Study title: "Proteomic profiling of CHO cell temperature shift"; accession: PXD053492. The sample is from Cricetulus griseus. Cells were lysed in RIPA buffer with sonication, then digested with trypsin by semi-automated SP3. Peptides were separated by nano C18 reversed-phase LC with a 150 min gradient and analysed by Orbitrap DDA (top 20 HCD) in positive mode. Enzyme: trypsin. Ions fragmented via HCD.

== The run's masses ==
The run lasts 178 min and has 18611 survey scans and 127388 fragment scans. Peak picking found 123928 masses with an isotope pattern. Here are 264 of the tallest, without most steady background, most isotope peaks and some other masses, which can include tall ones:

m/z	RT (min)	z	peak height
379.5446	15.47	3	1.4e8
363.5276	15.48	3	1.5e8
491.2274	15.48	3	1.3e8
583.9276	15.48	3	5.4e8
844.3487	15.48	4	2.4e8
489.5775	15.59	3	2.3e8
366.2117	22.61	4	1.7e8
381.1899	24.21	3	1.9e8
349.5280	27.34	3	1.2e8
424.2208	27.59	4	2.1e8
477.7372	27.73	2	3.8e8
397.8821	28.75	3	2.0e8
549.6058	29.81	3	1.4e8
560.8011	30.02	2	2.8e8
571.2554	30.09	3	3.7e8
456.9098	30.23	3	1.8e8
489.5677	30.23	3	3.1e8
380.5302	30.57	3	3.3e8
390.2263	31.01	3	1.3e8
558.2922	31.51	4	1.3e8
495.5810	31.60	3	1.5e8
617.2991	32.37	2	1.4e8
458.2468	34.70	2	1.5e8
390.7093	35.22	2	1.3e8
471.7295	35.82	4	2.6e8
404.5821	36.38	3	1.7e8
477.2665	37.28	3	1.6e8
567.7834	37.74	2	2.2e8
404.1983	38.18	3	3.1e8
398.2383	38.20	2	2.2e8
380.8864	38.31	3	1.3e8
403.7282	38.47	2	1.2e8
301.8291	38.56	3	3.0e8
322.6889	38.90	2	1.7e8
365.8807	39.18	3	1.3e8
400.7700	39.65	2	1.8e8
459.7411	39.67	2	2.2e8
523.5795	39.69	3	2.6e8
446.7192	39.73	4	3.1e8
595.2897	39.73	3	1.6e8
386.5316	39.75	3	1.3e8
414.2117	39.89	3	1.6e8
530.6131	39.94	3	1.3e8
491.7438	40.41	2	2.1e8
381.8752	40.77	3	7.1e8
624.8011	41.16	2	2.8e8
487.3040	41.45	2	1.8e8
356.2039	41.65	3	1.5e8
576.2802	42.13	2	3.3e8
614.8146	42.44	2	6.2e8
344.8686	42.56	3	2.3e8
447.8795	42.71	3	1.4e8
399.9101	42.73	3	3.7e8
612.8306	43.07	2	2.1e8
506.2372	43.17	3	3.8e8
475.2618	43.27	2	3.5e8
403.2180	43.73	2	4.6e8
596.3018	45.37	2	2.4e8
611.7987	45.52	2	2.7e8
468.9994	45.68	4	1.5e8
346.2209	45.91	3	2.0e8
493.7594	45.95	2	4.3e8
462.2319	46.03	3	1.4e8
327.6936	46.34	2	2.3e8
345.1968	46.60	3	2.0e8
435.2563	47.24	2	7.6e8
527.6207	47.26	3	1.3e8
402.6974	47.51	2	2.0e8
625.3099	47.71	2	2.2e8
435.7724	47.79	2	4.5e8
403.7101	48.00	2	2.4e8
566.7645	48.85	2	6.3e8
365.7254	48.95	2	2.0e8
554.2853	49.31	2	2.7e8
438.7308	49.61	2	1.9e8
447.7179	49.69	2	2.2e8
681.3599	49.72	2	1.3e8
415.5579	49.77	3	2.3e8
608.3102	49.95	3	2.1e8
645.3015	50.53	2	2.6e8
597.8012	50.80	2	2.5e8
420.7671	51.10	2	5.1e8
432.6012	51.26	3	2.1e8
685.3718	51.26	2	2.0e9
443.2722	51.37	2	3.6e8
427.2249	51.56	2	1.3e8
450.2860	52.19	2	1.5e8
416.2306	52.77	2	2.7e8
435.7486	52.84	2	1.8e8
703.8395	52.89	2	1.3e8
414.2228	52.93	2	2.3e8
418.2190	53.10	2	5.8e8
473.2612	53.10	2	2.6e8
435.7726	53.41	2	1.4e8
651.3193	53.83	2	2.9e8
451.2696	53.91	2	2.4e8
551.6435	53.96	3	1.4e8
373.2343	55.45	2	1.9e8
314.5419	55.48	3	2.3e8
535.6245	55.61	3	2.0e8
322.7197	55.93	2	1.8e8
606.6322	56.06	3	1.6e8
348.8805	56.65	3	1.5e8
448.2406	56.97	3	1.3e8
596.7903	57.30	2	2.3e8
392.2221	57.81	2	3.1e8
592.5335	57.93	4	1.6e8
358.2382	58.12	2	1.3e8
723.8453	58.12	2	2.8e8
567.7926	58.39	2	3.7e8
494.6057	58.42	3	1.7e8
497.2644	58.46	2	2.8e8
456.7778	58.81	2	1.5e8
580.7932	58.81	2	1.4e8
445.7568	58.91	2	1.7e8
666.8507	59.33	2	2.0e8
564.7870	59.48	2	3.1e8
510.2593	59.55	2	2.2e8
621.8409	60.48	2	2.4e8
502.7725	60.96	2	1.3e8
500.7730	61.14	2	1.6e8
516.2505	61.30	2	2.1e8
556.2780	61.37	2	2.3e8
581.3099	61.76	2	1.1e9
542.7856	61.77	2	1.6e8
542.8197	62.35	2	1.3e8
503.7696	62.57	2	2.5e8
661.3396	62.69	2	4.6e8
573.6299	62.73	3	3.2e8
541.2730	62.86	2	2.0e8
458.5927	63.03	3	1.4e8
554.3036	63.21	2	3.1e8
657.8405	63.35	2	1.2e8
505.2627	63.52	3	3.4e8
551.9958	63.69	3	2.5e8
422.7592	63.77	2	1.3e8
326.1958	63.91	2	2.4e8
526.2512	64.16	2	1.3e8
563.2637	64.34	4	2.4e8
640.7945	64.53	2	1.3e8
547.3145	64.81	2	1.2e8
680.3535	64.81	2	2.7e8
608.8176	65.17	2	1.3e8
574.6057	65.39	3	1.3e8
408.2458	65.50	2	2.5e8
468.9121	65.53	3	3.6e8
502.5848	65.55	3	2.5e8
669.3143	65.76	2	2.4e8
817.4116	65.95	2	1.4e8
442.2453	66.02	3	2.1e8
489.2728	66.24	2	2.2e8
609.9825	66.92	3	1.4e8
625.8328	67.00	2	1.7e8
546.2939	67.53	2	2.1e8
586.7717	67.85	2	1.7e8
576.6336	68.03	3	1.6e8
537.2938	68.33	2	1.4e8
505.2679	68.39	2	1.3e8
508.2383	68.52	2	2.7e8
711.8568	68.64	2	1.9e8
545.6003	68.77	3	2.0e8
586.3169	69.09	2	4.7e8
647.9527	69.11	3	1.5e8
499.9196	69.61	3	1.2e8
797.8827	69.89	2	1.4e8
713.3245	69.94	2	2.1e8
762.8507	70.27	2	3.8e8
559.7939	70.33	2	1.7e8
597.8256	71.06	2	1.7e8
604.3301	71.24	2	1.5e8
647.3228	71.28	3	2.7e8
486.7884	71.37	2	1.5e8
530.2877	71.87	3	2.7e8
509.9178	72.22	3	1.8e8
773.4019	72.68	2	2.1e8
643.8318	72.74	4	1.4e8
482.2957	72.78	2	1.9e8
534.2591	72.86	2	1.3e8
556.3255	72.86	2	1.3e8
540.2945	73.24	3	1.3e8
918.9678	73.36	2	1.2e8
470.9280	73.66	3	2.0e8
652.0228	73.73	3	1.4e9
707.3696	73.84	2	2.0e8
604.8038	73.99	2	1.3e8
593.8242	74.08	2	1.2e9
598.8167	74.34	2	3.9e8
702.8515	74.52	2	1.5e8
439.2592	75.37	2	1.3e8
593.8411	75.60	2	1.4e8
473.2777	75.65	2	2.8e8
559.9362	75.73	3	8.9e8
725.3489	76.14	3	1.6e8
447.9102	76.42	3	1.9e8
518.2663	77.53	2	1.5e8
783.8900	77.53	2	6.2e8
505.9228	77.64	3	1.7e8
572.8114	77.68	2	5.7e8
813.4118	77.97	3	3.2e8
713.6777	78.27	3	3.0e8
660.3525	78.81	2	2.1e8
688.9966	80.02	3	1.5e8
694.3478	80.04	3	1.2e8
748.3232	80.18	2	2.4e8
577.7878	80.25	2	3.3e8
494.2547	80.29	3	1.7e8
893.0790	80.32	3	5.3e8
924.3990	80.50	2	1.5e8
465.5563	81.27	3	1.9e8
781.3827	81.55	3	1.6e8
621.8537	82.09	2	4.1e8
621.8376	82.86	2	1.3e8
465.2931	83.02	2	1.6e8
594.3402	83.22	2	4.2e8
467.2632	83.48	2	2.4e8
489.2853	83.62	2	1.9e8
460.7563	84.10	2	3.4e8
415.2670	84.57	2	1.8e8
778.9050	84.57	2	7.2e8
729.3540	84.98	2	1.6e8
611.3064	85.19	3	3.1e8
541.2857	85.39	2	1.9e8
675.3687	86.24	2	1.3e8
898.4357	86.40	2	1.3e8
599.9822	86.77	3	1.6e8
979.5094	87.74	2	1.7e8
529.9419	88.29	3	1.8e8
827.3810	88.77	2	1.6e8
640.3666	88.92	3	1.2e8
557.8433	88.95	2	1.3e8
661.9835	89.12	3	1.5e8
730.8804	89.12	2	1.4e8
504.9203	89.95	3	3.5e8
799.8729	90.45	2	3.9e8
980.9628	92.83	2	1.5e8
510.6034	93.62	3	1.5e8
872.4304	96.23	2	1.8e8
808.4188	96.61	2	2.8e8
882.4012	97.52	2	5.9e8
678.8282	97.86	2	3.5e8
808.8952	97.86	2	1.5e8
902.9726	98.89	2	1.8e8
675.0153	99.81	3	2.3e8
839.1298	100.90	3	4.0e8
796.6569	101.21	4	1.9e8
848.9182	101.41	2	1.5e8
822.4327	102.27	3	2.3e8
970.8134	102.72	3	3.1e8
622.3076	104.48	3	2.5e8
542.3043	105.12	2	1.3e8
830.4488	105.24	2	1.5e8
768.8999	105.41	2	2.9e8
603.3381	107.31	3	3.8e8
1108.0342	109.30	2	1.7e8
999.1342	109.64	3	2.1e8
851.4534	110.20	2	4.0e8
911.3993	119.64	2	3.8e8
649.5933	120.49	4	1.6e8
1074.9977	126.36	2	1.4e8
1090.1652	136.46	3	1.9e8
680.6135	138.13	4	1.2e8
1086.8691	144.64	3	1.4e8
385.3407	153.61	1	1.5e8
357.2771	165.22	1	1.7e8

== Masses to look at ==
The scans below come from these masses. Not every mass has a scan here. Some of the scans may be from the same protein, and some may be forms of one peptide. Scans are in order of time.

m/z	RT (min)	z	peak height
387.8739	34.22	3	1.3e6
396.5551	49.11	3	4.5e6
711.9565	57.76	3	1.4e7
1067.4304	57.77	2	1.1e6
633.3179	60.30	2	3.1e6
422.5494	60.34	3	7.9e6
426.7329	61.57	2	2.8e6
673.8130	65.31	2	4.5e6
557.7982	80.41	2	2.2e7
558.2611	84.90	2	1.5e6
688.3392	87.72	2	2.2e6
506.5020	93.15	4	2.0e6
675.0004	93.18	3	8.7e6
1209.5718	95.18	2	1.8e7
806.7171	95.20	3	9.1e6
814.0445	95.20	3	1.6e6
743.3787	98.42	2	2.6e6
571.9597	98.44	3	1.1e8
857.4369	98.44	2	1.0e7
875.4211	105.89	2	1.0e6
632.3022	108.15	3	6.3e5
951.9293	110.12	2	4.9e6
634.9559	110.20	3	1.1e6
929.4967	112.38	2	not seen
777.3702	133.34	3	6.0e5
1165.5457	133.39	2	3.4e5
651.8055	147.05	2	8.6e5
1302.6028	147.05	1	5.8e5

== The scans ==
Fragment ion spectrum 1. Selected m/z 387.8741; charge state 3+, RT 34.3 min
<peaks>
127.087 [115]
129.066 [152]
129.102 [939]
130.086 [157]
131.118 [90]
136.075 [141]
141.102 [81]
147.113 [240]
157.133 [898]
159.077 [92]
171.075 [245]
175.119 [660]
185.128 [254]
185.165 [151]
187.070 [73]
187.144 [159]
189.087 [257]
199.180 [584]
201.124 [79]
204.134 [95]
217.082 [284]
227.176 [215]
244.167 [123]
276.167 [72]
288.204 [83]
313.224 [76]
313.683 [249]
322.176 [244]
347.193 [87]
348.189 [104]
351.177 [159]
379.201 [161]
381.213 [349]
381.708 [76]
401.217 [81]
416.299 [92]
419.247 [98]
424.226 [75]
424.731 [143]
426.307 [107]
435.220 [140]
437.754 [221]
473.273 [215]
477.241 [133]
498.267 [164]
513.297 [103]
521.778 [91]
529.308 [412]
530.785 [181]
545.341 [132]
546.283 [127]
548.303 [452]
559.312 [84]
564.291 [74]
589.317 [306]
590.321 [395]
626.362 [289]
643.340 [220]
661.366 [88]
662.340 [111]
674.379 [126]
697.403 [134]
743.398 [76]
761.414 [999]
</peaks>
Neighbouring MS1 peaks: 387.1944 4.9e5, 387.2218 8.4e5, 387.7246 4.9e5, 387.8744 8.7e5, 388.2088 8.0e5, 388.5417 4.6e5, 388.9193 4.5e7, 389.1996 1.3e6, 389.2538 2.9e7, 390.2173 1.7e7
Fragment assignments:
175.119 y1
288.204 y2
416.299 y3
545.341 y4
674.379 y5
761.414 y6
381.213 y6++
437.754 y7++
473.273 y8++
530.785 y9++
217.082 b2
743.398 y6-H2O
521.778 y9-H2O++
189.087 a2
Potential peptides:
1. TDAISEEKLR	0.99

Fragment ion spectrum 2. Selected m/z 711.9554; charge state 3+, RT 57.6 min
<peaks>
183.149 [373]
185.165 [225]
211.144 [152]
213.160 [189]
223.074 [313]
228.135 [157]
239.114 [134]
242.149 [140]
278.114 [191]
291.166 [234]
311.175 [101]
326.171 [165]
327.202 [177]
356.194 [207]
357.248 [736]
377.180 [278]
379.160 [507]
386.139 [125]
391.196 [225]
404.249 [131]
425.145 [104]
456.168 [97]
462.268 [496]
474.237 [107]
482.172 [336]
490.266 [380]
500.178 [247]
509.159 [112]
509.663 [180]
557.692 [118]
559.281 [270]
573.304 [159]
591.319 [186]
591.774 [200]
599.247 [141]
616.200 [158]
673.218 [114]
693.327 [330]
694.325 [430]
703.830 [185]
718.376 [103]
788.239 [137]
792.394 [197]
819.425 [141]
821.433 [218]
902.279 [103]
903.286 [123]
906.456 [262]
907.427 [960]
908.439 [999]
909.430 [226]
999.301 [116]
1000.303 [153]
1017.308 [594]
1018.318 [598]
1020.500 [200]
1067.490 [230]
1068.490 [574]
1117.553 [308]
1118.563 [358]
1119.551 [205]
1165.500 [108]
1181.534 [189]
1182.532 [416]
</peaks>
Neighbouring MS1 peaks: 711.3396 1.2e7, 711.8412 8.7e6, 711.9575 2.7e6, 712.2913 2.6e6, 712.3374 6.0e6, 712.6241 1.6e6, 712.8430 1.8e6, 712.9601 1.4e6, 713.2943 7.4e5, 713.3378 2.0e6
Fragment assignments:
291.166 y3
404.249 y4
693.327 y6
792.394 y7
907.427 y8
1020.500 y9
1117.553 y10
559.281 y10++
239.114 b2
456.168 b4
616.200 b5
673.218 b6
788.239 b7
902.279 b8
1017.308 b9
509.159 b9++
557.692 b10++
999.301 b9-H2O
1000.303 b9-NH3
326.171 int. DPI
1018.318 b9 isotope
1118.563 y10 isotope
Potential peptides:
1. HTGC[Carbamidomethyl]C[Carbamidomethyl]GDNDPIDVC[Carbamidomethyl]EIGSK	0.99
Looks chimeric with: AGLNC[Carbamidomethyl]STETMPIK (2+), giving b3 242.149, b4 356.194, y3 357.248, y6 718.376, y7 819.425, y8 906.456

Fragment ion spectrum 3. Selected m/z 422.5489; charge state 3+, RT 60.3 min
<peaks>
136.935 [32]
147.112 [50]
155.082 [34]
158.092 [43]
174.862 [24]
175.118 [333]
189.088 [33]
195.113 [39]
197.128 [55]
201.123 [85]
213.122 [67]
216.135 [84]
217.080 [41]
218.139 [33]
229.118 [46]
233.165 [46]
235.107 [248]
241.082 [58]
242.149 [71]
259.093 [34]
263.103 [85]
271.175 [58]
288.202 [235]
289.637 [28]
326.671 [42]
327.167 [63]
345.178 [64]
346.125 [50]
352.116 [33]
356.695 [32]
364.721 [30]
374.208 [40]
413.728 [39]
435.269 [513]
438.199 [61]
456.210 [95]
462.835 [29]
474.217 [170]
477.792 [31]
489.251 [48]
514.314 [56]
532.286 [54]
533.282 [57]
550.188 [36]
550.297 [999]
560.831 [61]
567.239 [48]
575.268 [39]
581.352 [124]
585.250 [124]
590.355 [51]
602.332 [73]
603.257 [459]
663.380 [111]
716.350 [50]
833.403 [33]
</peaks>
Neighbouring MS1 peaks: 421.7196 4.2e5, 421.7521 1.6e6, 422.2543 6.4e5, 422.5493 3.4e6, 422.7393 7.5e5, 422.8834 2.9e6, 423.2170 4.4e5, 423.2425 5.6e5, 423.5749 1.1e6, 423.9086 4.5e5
Fragment assignments:
175.118 y1
288.202 y2
435.269 y3
218.139 y3++
550.297 y4
663.380 y5
216.135 b2
345.178 b3
474.217 b4
603.257 b5
716.350 b6
158.092 y1-NH3
271.175 y2-NH3
532.286 y4-H2O
327.167 b3-H2O
456.210 b4-H2O
585.250 b5-H2O
575.268 a5
189.088 int. SE-CO
201.123 int. ID-CO
217.080 int. SE
229.118 int. ID
235.107 int. DF-CO
241.082 int. EE-H2O
259.093 int. EE
263.103 int. DF
346.125 int. SEE
Potential peptides:
1. KSEEEIDFLR	0.99

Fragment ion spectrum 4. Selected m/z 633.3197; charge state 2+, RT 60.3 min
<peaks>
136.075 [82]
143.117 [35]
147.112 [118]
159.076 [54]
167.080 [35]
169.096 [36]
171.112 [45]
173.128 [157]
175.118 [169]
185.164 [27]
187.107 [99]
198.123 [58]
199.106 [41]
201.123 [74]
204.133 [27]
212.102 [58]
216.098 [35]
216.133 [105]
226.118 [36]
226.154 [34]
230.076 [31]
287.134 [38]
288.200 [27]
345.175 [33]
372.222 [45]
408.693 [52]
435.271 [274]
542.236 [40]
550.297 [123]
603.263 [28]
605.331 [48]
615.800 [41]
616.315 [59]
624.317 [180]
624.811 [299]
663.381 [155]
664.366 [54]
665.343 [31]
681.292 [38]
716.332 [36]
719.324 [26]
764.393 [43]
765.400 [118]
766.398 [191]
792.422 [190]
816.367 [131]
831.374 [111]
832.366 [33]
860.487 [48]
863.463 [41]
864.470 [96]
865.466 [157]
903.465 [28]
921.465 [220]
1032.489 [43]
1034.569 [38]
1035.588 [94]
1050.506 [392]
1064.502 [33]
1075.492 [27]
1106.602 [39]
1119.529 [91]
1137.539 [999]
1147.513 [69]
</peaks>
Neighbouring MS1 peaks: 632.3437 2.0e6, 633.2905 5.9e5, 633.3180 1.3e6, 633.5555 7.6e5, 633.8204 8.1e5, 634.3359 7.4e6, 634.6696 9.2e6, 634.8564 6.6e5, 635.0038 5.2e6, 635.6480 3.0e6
Same neutral mass as scan 3, in a different charge state and at about the same time. The peaks in common include that scan's b2, b3, b5, y1, y2, y3, y4 and y5.
Fragment assignments:
175.118 y1
288.200 y2
435.271 y3
550.297 y4
663.381 y5
792.422 y6
921.465 y7
1050.506 y8
1137.539 y9
216.133 b2
345.175 b3
603.263 b5
831.374 b7
1032.489 y8-H2O
1119.529 y9-H2O
198.123 b2-H2O
199.106 b2-NH3
624.317 precursor-H2O++
624.811 precursor-NH3++
Potential peptides:
1. KSEEEIDFLR	0.99

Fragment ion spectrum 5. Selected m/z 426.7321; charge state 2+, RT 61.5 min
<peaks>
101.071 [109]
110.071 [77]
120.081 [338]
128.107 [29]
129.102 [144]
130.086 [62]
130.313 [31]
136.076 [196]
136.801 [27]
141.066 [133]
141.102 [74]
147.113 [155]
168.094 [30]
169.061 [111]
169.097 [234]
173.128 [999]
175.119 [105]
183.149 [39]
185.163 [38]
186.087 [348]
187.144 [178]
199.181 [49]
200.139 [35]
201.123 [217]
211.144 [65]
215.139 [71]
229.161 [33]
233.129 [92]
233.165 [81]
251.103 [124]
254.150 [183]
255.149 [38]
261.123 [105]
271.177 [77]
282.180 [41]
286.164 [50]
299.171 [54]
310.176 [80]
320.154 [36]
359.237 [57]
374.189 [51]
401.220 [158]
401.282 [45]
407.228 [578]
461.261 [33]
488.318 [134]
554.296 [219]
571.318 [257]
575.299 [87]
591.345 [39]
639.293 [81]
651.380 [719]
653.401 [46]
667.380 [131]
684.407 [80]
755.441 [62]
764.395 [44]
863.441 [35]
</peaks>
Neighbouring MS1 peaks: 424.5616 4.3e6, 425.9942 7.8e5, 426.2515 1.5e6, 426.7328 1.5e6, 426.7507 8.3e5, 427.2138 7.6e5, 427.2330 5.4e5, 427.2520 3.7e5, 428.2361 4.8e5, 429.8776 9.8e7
Fragment assignments:
147.113 y1
310.176 y2
407.228 y3
554.296 y4
667.380 y5
186.087 b2
299.171 b3
129.102 y1-H2O
130.086 y1-NH3
764.395 y6-NH3
169.061 b2-NH3
271.177 a3
120.081 F immonium
136.076 Y immonium
Potential peptides:
1. ANLFPYK	0.99

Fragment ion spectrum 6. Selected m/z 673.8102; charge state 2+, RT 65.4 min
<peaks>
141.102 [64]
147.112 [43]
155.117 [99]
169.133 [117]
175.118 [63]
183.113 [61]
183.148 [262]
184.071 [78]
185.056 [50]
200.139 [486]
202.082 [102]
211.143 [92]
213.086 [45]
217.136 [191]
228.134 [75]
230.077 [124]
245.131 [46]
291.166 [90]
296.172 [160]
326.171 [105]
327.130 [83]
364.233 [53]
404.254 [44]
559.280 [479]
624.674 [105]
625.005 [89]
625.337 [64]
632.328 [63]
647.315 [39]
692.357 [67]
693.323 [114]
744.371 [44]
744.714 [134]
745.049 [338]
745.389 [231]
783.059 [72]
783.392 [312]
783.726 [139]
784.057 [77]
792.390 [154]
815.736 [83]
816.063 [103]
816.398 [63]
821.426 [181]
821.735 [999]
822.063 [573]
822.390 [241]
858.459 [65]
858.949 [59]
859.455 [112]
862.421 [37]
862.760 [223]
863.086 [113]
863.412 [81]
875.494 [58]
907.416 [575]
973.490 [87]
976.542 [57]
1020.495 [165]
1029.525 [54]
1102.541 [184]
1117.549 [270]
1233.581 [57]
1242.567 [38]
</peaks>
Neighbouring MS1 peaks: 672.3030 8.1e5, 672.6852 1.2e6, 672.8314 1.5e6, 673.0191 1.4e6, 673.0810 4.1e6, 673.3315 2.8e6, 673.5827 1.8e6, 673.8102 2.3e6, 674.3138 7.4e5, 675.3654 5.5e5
Relative to scan 2, the neutral mass is about 787.24 Da lighter. Shared peaks include scan 2's y3, y4, y6, y7, y8, y9, y10 and y10++.
Fragment assignments:
147.112 y1
291.166 y3
404.254 y4
693.323 y6
792.390 y7
907.416 y8
1020.495 y9
1117.549 y10
559.280 y10++
230.077 b2
327.130 b3
202.082 a2
326.171 int. DPI
Potential peptides:
1. NDPIDVC[Carbamidomethyl]EIGSK	0.99

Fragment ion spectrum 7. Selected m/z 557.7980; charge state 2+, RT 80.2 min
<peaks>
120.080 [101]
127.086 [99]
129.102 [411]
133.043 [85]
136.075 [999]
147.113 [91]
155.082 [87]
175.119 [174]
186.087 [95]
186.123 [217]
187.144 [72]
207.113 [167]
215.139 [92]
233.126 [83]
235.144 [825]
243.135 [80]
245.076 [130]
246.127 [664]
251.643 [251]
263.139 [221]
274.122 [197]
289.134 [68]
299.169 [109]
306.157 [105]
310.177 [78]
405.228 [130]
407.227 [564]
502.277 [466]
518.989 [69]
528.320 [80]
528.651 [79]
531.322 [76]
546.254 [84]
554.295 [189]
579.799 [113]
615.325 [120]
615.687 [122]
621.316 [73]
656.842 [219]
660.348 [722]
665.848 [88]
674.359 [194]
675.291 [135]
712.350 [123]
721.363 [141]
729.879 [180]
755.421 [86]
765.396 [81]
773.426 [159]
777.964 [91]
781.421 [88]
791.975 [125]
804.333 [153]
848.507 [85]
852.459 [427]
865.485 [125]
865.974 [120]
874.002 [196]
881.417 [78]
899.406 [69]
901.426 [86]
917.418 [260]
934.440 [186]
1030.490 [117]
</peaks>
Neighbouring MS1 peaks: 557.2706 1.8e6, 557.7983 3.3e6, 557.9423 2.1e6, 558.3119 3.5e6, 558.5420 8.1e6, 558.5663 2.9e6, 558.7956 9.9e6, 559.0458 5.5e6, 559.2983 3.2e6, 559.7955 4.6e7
Compared with scan 5, the neutral mass is about 262.13 Da heavier. The peaks in common include that scan's y1, y2, y3 and y4.
Fragment assignments:
147.113 y1
310.177 y2
407.227 y3
554.295 y4
781.421 y6
852.459 y7
263.139 b2
129.102 y1-H2O
235.144 a2
299.169 int. ANL
120.080 F immonium
136.075 Y immonium
Potential peptides:
1. YVANLFPYK	0.99
Looks chimeric with: KGDSSAEELKLATQLTGPVMR (4+), giving y1 175.119, b2 186.123, y2 306.157, y3 405.228, y4 502.277, b6 546.254, y6 660.348, b7 675.291, b8 804.333, b9 917.418

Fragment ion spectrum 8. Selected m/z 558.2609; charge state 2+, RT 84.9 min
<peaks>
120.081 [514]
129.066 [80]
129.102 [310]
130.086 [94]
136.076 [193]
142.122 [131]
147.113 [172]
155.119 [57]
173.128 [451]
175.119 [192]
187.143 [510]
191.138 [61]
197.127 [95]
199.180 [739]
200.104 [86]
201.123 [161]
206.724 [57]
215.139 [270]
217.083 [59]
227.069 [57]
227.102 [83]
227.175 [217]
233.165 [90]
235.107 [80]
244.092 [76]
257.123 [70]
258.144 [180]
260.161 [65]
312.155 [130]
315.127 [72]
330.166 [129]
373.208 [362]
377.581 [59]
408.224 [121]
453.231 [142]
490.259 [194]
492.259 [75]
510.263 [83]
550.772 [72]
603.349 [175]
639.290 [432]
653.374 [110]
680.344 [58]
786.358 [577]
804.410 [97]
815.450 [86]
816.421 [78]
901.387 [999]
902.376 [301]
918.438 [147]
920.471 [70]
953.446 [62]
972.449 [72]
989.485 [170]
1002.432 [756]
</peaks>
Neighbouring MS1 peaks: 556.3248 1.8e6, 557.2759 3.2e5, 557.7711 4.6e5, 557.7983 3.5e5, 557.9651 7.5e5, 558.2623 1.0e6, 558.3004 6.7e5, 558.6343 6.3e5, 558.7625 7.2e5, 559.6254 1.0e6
Fragment assignments:
175.119 y1
453.231 y3
639.290 y5
786.358 y6
901.387 y7
1002.432 y8
215.139 b2
330.166 b3
197.127 b2-H2O
312.155 b3-H2O
187.143 a2
217.083 int. TD
120.081 F immonium
Potential peptides:
1. ITDFGEFMR	0.99

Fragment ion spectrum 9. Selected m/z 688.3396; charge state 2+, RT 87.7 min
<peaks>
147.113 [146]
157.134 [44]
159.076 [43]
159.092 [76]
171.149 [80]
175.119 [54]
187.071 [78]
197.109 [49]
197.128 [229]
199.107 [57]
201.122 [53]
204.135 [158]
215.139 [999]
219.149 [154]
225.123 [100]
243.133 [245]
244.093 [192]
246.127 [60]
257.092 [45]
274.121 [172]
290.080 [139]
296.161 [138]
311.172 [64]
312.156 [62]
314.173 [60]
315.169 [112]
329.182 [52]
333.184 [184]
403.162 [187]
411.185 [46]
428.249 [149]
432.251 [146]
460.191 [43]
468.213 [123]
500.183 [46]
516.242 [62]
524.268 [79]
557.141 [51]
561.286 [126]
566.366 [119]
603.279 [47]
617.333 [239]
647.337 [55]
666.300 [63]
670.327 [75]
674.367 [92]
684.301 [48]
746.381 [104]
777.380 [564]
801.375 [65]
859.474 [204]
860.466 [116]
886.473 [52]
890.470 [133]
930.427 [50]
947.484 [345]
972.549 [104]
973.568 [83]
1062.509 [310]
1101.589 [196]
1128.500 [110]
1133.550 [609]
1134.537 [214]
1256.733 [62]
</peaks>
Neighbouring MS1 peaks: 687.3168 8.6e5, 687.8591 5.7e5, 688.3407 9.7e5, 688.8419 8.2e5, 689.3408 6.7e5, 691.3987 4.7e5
Fragment assignments:
147.113 y1
204.135 y2
432.251 y4
561.286 y5
674.367 y6
777.380 y7
890.470 y8
947.484 y9
1062.509 y10
1133.550 y11
243.133 b2
314.173 b3
315.169 y3-H2O
225.123 b2-H2O
296.161 b3-H2O
411.185 b4-H2O
468.213 b5-H2O
684.301 b7-H2O
215.139 a2
159.076 int. AD-CO
187.071 int. AD
244.093 int. ADG
274.121 int. GLC
Potential peptides:
1. EIADGLCLEVEGK	0.99

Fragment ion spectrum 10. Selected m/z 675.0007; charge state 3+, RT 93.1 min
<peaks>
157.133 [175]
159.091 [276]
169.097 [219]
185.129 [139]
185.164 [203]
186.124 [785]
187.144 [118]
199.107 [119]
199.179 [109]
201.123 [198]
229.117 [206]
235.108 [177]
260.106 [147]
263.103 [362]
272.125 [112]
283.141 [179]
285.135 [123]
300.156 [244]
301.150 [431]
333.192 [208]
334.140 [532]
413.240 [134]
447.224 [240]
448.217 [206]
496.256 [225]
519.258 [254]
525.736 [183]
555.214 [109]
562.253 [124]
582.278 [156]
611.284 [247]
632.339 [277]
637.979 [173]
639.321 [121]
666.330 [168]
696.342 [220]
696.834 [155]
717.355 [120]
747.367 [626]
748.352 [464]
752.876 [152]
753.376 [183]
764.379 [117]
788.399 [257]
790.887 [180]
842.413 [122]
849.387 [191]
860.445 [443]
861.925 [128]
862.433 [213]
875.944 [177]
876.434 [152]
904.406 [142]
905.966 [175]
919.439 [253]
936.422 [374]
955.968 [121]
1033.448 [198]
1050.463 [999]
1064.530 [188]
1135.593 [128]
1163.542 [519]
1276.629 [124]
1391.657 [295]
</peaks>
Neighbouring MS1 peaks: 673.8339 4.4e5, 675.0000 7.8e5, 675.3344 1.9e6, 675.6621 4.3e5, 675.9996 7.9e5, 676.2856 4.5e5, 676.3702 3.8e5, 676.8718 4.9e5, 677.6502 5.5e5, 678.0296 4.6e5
Fragment assignments:
333.192 y2
496.256 y3
611.284 y4
849.387 y6
936.422 y7
1050.463 y8
525.736 y8++
1163.542 y9
582.278 y9++
1276.629 y10
1391.657 y11
696.342 y11++
752.876 y12++
788.399 y13++
861.925 y14++
919.439 y15++
186.124 b2
301.150 b3
448.217 b4
519.258 b5
632.339 b6
747.367 b7
860.445 b8
764.379 b14++
1033.448 y8-NH3
169.097 b2-NH3
283.141 b3-H2O
157.133 int. AI-CO
185.129 int. AI
201.123 int. ID-CO
229.117 int. ID
235.108 int. DF-CO
263.103 int. DF
300.156 int. AID
334.140 int. DFA
413.240 int. AIDI
447.224 int. DFAI
159.091 W immonium
753.376 y12++ isotope
862.433 y14++ isotope
Potential peptides:
1. GKDFAIDIINSTHDYWK	0.99

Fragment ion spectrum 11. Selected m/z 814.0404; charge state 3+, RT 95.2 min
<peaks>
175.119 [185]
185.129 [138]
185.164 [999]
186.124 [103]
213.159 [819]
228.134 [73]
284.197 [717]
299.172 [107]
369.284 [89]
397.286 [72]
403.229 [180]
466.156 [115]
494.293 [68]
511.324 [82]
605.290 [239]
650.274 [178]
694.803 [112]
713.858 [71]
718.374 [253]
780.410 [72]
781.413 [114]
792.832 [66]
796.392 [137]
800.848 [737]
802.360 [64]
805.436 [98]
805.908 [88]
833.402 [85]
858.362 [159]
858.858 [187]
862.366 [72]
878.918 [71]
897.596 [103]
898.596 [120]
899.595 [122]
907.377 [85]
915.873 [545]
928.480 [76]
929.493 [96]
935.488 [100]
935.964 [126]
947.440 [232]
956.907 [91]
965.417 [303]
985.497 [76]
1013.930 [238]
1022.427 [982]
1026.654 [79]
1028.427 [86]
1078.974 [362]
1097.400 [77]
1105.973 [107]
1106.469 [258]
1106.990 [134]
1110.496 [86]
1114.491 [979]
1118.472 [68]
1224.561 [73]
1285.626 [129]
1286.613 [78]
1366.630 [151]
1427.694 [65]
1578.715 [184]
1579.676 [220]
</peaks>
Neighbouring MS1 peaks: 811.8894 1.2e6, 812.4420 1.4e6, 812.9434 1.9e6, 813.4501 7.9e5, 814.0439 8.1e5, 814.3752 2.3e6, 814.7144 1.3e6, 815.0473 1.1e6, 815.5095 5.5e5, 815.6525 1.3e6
Fragment assignments:
175.119 y1
403.229 y3
605.290 y5
718.374 y6
833.402 y7
947.440 y8
1110.496 y9
1224.561 y10
1366.630 y12
800.848 y14++
858.362 y15++
915.873 y16++
965.417 y17++
1022.427 y18++
1078.974 y19++
1114.491 y20++
213.159 b2
284.197 b3
397.286 b4
511.324 b5
956.907 y17-NH3++
1013.930 y18-NH3++
1105.973 y20-NH3++
494.293 b5-NH3
185.164 a2
369.284 a4
185.129 int. IA
228.134 int. IN
299.172 int. AIN
858.858 y15++ isotope
1106.469 y20-NH3++ isotope
Potential peptides:
1. VIAINVDDPDAANYNDISDVER + a sodium ion in place of a proton (+21.982 Da) (site open)	0.90

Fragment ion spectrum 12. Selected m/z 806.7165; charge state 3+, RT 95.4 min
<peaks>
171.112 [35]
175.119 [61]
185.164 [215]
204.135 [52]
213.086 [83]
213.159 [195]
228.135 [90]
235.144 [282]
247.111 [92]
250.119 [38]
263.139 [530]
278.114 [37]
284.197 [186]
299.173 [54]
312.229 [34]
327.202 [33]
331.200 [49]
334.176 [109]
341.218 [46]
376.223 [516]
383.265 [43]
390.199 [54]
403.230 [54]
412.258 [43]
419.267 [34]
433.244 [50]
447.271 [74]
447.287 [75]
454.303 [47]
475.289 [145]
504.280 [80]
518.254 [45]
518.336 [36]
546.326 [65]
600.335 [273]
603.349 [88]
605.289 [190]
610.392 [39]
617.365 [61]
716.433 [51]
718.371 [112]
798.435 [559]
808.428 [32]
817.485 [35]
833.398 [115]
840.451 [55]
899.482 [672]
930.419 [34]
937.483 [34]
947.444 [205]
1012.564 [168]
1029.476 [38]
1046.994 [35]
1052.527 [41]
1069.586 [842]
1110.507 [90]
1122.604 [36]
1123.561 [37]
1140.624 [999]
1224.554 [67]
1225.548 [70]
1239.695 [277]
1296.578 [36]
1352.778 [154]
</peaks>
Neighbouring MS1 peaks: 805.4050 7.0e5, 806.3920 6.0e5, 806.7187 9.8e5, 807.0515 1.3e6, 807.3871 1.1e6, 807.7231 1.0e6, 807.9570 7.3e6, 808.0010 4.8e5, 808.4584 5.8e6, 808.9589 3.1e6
Against scan 11, the neutral mass is about 21.97 Da lighter. Shared peaks include that scan's y1, y3, y5, y6, y7, y8, y9 and y10.
Fragment assignments:
175.119 y1
403.230 y3
518.254 y4
605.289 y5
718.371 y6
833.398 y7
947.444 y8
1110.507 y9
1224.554 y10
213.159 b2
284.197 b3
610.392 b6
840.451 b8
1052.527 b10
1123.561 b11
930.419 y8-NH3
185.164 a2
1225.548 y10 isotope
Potential peptides:
1. VIAINVDDPDAANYNDISDVER	0.99

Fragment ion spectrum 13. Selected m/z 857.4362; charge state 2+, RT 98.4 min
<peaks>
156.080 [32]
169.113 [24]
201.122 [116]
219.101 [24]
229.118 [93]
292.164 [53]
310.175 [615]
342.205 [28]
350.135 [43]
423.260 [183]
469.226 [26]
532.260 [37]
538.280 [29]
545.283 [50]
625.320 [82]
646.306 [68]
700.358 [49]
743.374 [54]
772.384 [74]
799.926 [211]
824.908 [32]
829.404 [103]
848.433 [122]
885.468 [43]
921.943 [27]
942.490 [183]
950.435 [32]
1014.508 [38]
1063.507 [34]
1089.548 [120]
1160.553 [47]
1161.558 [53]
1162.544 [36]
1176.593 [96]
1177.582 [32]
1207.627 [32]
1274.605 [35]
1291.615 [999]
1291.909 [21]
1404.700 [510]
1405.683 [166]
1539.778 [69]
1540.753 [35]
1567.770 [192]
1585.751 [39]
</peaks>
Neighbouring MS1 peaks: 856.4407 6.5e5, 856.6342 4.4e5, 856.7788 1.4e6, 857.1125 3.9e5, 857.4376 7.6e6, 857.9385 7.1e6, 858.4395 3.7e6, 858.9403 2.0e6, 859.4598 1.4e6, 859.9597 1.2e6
Fragment assignments:
310.175 y2
423.260 y3
538.280 y4
625.320 y5
772.384 y6
885.468 y7
1014.508 y8
743.374 y12++
799.926 y13++
229.118 b2
342.205 b3
700.358 b6
829.404 b7
942.490 b8
1089.548 b9
545.283 b9++
1176.593 b10
1291.615 b11
646.306 b11++
1404.700 b12
1567.770 b13
292.164 y2-H2O
1274.605 b11-NH3
201.122 a2
848.433 precursor-H2O++
350.135 int. FSD
Potential peptides:
1. DIISRDELFSDIYK	0.99

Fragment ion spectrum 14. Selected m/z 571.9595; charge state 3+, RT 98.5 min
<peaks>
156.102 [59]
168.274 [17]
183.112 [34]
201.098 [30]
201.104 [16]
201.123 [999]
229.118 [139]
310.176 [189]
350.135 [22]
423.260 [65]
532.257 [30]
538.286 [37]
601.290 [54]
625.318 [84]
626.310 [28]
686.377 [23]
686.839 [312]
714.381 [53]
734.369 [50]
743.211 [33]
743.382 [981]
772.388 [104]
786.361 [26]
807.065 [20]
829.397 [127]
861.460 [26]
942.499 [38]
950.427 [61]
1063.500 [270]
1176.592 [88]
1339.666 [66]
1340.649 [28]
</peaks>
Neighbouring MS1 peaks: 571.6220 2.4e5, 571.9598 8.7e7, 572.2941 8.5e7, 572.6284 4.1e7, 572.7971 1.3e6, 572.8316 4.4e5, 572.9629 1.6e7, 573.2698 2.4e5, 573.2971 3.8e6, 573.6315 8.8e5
Same neutral mass as scan 13, in a different charge state and at about the same time. Recurring here: that scan's b7, b10, y2, y3, y4, y5, y6 and y12++.
Fragment assignments:
310.176 y2
423.260 y3
538.286 y4
625.318 y5
772.388 y6
686.839 y11++
743.382 y12++
229.118 b2
829.397 b7
1176.592 b10
734.369 y12-H2O++
201.123 a2
350.135 int. FSD
Potential peptides:
1. DIISRDELFSDIYK	0.99

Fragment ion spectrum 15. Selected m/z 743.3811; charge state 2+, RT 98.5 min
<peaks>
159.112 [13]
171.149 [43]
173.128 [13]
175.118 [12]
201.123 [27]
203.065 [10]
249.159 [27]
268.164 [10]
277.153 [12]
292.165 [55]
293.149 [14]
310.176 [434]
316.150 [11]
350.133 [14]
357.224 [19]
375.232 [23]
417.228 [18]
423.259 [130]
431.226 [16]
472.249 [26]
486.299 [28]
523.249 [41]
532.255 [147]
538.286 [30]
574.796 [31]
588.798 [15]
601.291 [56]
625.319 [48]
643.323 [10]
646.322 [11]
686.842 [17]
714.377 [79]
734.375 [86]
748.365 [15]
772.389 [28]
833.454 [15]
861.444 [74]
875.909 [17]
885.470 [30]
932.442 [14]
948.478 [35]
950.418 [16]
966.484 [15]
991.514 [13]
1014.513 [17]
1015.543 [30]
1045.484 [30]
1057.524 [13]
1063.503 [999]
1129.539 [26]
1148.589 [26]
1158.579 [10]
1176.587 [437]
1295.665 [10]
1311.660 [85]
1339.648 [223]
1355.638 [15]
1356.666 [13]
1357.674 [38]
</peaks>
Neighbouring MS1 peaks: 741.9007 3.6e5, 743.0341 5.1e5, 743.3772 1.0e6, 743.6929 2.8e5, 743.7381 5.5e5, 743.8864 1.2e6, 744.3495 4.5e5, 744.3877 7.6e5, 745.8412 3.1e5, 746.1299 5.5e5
Against scan 14, this peptide measures about 228.11 Da lighter. The two peak together, so the shorter may have broken off the longer in the ion source. The peaks in common include that scan's y2, y3, y4, y5, y6 and y11++. Moved by the same mass: that scan's b7 to 601.291 (b5 here), b10 to 948.478 (b8 here).
Fragment assignments:
310.176 y2
423.259 y3
538.286 y4
625.319 y5
772.389 y6
885.470 y7
1014.513 y8
1129.539 y9
643.323 y10++
686.842 y11++
201.123 b2
357.224 b3
472.249 b4
601.291 b5
714.377 b6
861.444 b7
431.226 b7++
948.478 b8
1063.503 b9
532.255 b9++
1176.587 b10
588.798 b10++
1339.648 b11
292.165 y2-H2O
293.149 y2-NH3
1355.638 y11-NH3
1045.484 b9-H2O
523.249 b9-H2O++
1158.579 b10-H2O
173.128 a2
833.454 a7
1148.589 a10
1311.660 a11
734.375 precursor-H2O++
203.065 int. SD
249.159 int. IY-CO
277.153 int. IY
316.150 int. SDI
350.133 int. FSD
Potential peptides:
1. ISRDELFSDIYK	0.99

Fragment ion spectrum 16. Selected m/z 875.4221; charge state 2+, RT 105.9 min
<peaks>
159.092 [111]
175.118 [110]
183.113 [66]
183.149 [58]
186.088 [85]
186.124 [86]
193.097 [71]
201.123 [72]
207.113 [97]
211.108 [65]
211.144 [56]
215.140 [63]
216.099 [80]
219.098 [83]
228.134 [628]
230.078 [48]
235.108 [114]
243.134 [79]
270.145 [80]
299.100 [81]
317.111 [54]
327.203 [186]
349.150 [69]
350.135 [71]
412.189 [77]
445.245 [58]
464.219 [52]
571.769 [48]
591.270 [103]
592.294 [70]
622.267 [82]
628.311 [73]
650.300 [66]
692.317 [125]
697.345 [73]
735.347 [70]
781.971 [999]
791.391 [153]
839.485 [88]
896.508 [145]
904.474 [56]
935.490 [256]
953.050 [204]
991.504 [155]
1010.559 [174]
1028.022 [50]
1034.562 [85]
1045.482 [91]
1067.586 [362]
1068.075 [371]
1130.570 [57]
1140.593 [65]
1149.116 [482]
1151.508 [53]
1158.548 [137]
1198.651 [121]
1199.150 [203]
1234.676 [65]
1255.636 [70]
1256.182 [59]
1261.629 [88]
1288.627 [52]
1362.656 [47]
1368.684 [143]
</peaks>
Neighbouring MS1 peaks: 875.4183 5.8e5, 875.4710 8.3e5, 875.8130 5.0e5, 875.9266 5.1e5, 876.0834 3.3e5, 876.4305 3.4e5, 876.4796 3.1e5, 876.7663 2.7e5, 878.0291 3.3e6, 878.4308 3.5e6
Fragment assignments:
219.098 y2
592.294 y5
1288.627 y11
186.088 b2
349.150 b3
1045.482 b9
1158.548 b10
628.311 b11++
1368.684 b12
1130.570 a10
Potential peptides:
1. GQYISPFHDIPIYAE	0.65
2. something unlisted	0.35

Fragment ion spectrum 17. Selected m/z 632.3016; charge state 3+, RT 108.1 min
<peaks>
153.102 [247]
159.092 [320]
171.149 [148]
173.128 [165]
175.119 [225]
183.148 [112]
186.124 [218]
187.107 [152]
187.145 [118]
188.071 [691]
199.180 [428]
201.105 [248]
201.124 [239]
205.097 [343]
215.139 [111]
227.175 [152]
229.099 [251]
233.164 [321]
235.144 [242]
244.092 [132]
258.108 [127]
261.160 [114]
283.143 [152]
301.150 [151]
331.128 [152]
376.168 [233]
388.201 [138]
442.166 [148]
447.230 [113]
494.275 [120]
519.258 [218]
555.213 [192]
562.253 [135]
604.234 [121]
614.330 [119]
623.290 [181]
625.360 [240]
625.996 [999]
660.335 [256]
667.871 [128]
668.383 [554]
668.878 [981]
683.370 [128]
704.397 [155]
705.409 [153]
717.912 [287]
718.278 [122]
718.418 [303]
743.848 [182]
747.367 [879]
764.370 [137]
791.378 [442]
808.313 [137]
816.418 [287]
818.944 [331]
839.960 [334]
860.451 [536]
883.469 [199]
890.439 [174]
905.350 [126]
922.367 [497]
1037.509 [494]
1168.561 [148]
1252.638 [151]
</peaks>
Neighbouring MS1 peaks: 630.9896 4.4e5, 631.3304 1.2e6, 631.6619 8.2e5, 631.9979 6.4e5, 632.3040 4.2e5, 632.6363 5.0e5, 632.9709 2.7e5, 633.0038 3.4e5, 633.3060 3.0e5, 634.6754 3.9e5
Compared with scan 10, the neutral mass is about 128.10 Da lighter. Recurring here: scan 10's b2, b3, b5, b7, b8 and b14++. Shifted by that mass: scan 10's y2 to 205.097 (y1 here), y8 to 922.367 (y7 here).
Fragment assignments:
205.097 y1
922.367 y7
186.124 b2
301.150 b3
519.258 b5
747.367 b7
860.451 b8
764.370 b14++
905.350 y7-NH3
283.143 b3-H2O
614.330 b6-H2O
159.092 W immonium
Potential peptides:
1. GKDFAIDIINSTHDYW	0.99

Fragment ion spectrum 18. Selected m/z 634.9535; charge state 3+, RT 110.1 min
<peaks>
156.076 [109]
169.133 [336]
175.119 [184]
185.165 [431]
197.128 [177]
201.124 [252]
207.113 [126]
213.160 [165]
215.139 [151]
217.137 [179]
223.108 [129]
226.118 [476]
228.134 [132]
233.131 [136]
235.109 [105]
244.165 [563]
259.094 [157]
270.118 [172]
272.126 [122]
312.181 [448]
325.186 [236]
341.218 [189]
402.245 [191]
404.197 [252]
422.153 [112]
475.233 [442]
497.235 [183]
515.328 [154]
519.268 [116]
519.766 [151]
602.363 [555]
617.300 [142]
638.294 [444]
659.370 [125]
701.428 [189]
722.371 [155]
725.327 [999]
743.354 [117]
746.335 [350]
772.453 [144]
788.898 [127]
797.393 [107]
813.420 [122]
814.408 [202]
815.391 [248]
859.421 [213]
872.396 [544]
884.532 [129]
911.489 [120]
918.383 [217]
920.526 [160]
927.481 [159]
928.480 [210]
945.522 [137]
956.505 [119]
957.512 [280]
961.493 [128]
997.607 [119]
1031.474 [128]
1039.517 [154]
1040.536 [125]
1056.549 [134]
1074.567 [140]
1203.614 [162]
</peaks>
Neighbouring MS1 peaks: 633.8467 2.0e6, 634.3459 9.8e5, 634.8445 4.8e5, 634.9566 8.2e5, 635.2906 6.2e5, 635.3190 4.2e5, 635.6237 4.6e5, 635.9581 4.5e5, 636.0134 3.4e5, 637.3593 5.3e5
Fragment assignments:
244.165 y2
404.197 y3
475.233 y4
638.294 y5
725.327 y6
872.396 y7
497.235 b5
918.383 b8
1031.474 b9
325.186 int. PQV
422.153 int. YEE
746.335 int. PQVYEE
Potential peptides:
1. GDPQVYEELFSYAC[Carbamidomethyl]PK	0.99

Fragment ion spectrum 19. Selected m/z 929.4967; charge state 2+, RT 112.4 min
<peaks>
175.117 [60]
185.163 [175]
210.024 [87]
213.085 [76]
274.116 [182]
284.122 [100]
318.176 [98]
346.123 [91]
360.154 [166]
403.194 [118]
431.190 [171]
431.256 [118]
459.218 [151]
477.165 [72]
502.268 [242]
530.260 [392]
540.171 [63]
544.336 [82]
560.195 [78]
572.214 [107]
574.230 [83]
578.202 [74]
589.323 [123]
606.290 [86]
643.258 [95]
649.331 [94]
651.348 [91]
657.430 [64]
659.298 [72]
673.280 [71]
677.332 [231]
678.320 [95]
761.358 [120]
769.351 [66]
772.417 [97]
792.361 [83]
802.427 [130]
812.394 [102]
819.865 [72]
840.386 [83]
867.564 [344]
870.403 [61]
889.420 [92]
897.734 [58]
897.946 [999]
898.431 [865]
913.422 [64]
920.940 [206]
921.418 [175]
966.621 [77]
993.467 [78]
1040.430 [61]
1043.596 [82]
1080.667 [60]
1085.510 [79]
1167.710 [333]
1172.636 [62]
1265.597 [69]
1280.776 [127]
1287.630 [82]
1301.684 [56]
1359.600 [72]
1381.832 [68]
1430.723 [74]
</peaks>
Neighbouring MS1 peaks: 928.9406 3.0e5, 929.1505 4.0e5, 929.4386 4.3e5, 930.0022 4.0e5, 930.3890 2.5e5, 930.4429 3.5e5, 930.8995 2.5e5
Fragment assignments:
318.176 y3
431.256 y4
544.336 y5
657.430 y6
867.564 y8
966.621 y9
1080.667 y10
1167.710 y11
1280.776 y12
1381.832 y13
477.165 b4
578.202 b5
560.195 b5-H2O
673.280 b6-H2O
Potential peptides:
1. MTDETISNVPILILGNK	0.99

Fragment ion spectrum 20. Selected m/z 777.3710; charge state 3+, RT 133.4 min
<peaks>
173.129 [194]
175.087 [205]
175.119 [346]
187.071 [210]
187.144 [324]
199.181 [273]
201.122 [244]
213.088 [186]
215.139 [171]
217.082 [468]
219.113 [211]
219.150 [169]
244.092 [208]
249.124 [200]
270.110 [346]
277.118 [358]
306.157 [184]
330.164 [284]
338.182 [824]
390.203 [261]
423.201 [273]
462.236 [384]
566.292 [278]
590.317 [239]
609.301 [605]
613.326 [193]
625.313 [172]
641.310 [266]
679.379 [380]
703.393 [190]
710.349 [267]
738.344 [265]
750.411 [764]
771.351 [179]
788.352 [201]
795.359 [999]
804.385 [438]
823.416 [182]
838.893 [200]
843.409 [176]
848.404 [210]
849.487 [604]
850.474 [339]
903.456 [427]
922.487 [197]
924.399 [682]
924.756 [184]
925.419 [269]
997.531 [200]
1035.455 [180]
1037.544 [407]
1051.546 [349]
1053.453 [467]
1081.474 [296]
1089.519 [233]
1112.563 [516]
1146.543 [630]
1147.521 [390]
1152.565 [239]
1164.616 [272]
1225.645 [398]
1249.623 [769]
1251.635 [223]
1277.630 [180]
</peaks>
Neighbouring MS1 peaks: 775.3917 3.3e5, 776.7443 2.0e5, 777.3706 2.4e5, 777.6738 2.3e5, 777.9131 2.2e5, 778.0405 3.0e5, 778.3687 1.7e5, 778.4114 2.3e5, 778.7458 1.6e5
Fragment assignments:
175.119 y1
338.182 y2
566.292 y4
679.379 y5
750.411 y6
849.487 y7
1037.544 y9
1152.565 y10
1249.623 y11
625.313 y11++
423.201 b3
1081.474 b9
270.110 int. PDG
Potential peptides:
1. QFFIGENMNPDGMVALLDYR	0.99

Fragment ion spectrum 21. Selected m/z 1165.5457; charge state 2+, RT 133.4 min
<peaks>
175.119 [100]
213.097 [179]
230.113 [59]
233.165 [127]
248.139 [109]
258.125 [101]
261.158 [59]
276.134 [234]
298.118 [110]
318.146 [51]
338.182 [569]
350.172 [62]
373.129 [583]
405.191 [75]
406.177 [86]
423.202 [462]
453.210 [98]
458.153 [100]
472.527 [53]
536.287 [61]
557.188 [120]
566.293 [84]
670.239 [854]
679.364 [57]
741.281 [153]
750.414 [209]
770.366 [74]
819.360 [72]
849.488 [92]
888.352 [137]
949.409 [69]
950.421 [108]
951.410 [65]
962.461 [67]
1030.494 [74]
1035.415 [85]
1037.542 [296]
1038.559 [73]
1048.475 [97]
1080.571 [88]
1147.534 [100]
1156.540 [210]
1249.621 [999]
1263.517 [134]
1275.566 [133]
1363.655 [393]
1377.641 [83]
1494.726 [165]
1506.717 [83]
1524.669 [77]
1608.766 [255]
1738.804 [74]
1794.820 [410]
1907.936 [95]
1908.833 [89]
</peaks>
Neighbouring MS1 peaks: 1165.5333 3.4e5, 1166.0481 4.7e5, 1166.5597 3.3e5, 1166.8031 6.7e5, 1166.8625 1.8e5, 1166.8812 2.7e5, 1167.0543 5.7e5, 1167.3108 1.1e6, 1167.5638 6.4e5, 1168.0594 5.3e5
The same neutral mass as scan 20, at another charge and at about the same time. The peaks in common include that scan's b3, y1, y2, y4, y6, y7, y9 and y11.
Fragment assignments:
175.119 y1
338.182 y2
453.210 y3
566.293 y4
750.414 y6
849.488 y7
1037.542 y9
1249.621 y11
1363.655 y12
1494.726 y13
1608.766 y14
1794.820 y16
276.134 b2
423.202 b3
536.287 b4
258.125 b2-H2O
405.191 b3-H2O
406.177 b3-NH3
819.360 b7-NH3
950.421 b8-NH3
248.139 a2
1156.540 precursor-H2O++
233.165 int. FI-CO
261.158 int. FI
Potential peptides:
1. QFFIGENMNPDGMVALLDYR	0.99

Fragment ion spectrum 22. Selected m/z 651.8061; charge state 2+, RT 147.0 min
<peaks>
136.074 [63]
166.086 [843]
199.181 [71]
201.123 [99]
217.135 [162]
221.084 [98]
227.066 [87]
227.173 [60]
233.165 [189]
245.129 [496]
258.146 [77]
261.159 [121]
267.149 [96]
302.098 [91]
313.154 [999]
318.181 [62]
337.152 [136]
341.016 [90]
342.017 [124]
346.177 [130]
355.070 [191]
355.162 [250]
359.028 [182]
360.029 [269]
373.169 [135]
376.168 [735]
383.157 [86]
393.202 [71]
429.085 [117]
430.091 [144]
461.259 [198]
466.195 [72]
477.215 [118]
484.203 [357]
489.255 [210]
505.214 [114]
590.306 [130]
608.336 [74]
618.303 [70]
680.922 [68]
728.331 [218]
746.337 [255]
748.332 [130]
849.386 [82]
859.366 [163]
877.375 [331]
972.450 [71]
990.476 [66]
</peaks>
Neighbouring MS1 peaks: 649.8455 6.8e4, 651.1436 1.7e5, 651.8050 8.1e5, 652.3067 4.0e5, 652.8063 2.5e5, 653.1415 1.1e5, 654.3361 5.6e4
Fragment assignments:
166.086 y1
313.154 y2
302.098 b3
746.337 b7
877.375 b8
227.066 b2-H2O
383.157 b4-H2O
484.203 b5-H2O
728.331 b7-H2O
859.366 b8-H2O
972.450 b9-H2O
258.146 int. GVT
346.177 int. TPF
373.169 int. DGVT
376.168 int. PFM
477.215 int. TPFM
489.255 int. PFMI
Potential peptides:
1. EDGVTPFMIFF	0.99

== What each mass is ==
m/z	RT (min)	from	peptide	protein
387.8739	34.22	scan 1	TDAISEEKLR	inorganic diphosphatase (G3H6S8)
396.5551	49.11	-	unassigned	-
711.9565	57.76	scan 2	HTGC[Carbamidomethyl]C[Carbamidomethyl]GDNDPIDVC[Carbamidomethyl]EIGSK	inorganic diphosphatase (G3H6S8)
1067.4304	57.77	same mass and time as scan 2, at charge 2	HTGC[Carbamidomethyl]C[Carbamidomethyl]GDNDPIDVC[Carbamidomethyl]EIGSK	inorganic diphosphatase (G3H6S8)
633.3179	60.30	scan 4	KSEEEIDFLR	Eif3l
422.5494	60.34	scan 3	KSEEEIDFLR	Eif3l
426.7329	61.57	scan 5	ANLFPYK	inorganic diphosphatase (G3H6S8)
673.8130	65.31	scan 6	NDPIDVC[Carbamidomethyl]EIGSK	inorganic diphosphatase (G3H6S8)
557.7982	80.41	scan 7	YVANLFPYK	inorganic diphosphatase (G3H6S8)
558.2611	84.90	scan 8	ITDFGEFMR	Ints13
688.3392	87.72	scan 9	EIADGLCLEVEGK	Tpt1
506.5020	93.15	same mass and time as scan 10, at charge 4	GKDFAIDIINSTHDYWK	inorganic diphosphatase (G3H6S8)
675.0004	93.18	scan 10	GKDFAIDIINSTHDYWK	inorganic diphosphatase (G3H6S8)
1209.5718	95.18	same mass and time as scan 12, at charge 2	VIAINVDDPDAANYNDISDVER	inorganic diphosphatase (G3H6S8)
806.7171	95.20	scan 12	VIAINVDDPDAANYNDISDVER	inorganic diphosphatase (G3H6S8)
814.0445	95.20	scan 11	VIAINVDDPDAANYNDISDVER plus a sodium ion in place of a proton (+21.982 Da), site not determined	inorganic diphosphatase (G3H6S8)
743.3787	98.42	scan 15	ISRDELFSDIYK	Tpt1
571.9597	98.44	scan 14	DIISRDELFSDIYK	Tpt1
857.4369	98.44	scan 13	DIISRDELFSDIYK	Tpt1
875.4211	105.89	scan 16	GQYISPFHDIPIYAE (uncertain)	inorganic diphosphatase (G3H6S8), if the peptide is right
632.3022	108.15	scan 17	GKDFAIDIINSTHDYW	inorganic diphosphatase (G3H6S8)
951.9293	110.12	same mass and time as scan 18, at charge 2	GDPQVYEELFSYAC[Carbamidomethyl]PK	Eif3l
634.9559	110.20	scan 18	GDPQVYEELFSYAC[Carbamidomethyl]PK	Eif3l
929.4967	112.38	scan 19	MTDETISNVPILILGNK	inorganic diphosphatase (G3H6S8)
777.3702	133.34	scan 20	QFFIGENMNPDGMVALLDYR	Tpt1
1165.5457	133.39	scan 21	QFFIGENMNPDGMVALLDYR	Tpt1
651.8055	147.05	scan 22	EDGVTPFMIFF	Tpt1
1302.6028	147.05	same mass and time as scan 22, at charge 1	EDGVTPFMIFF	Tpt1

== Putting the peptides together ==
- Scans 1, 2, 5, 6, 7, 10, 11, 12, 17 and 19: 9 peptides of inorganic diphosphatase (I79_006047, G3H6S8). These scans cover residues 62-70, 92-110, 138-159, 194-210, 250-266 and 270-279 of its 329 residues. Scan 16 may belong here too.
- Scans 3, 4 and 18: 2 peptides of Eukaryotic translation initiation factor 3 subunit L (Eif3l, A0A8C2MQ91). These scans cover residues 207-216 and 404-419 of its 564 residues.
- Scans 9, 13, 14, 15, 20, 21 and 22: 5 peptides of Translationally-controlled tumor protein (Tpt1, A0A8C2MTK2). These scans cover residues 6-19, 22-34 and 133-163 of its 176 residues.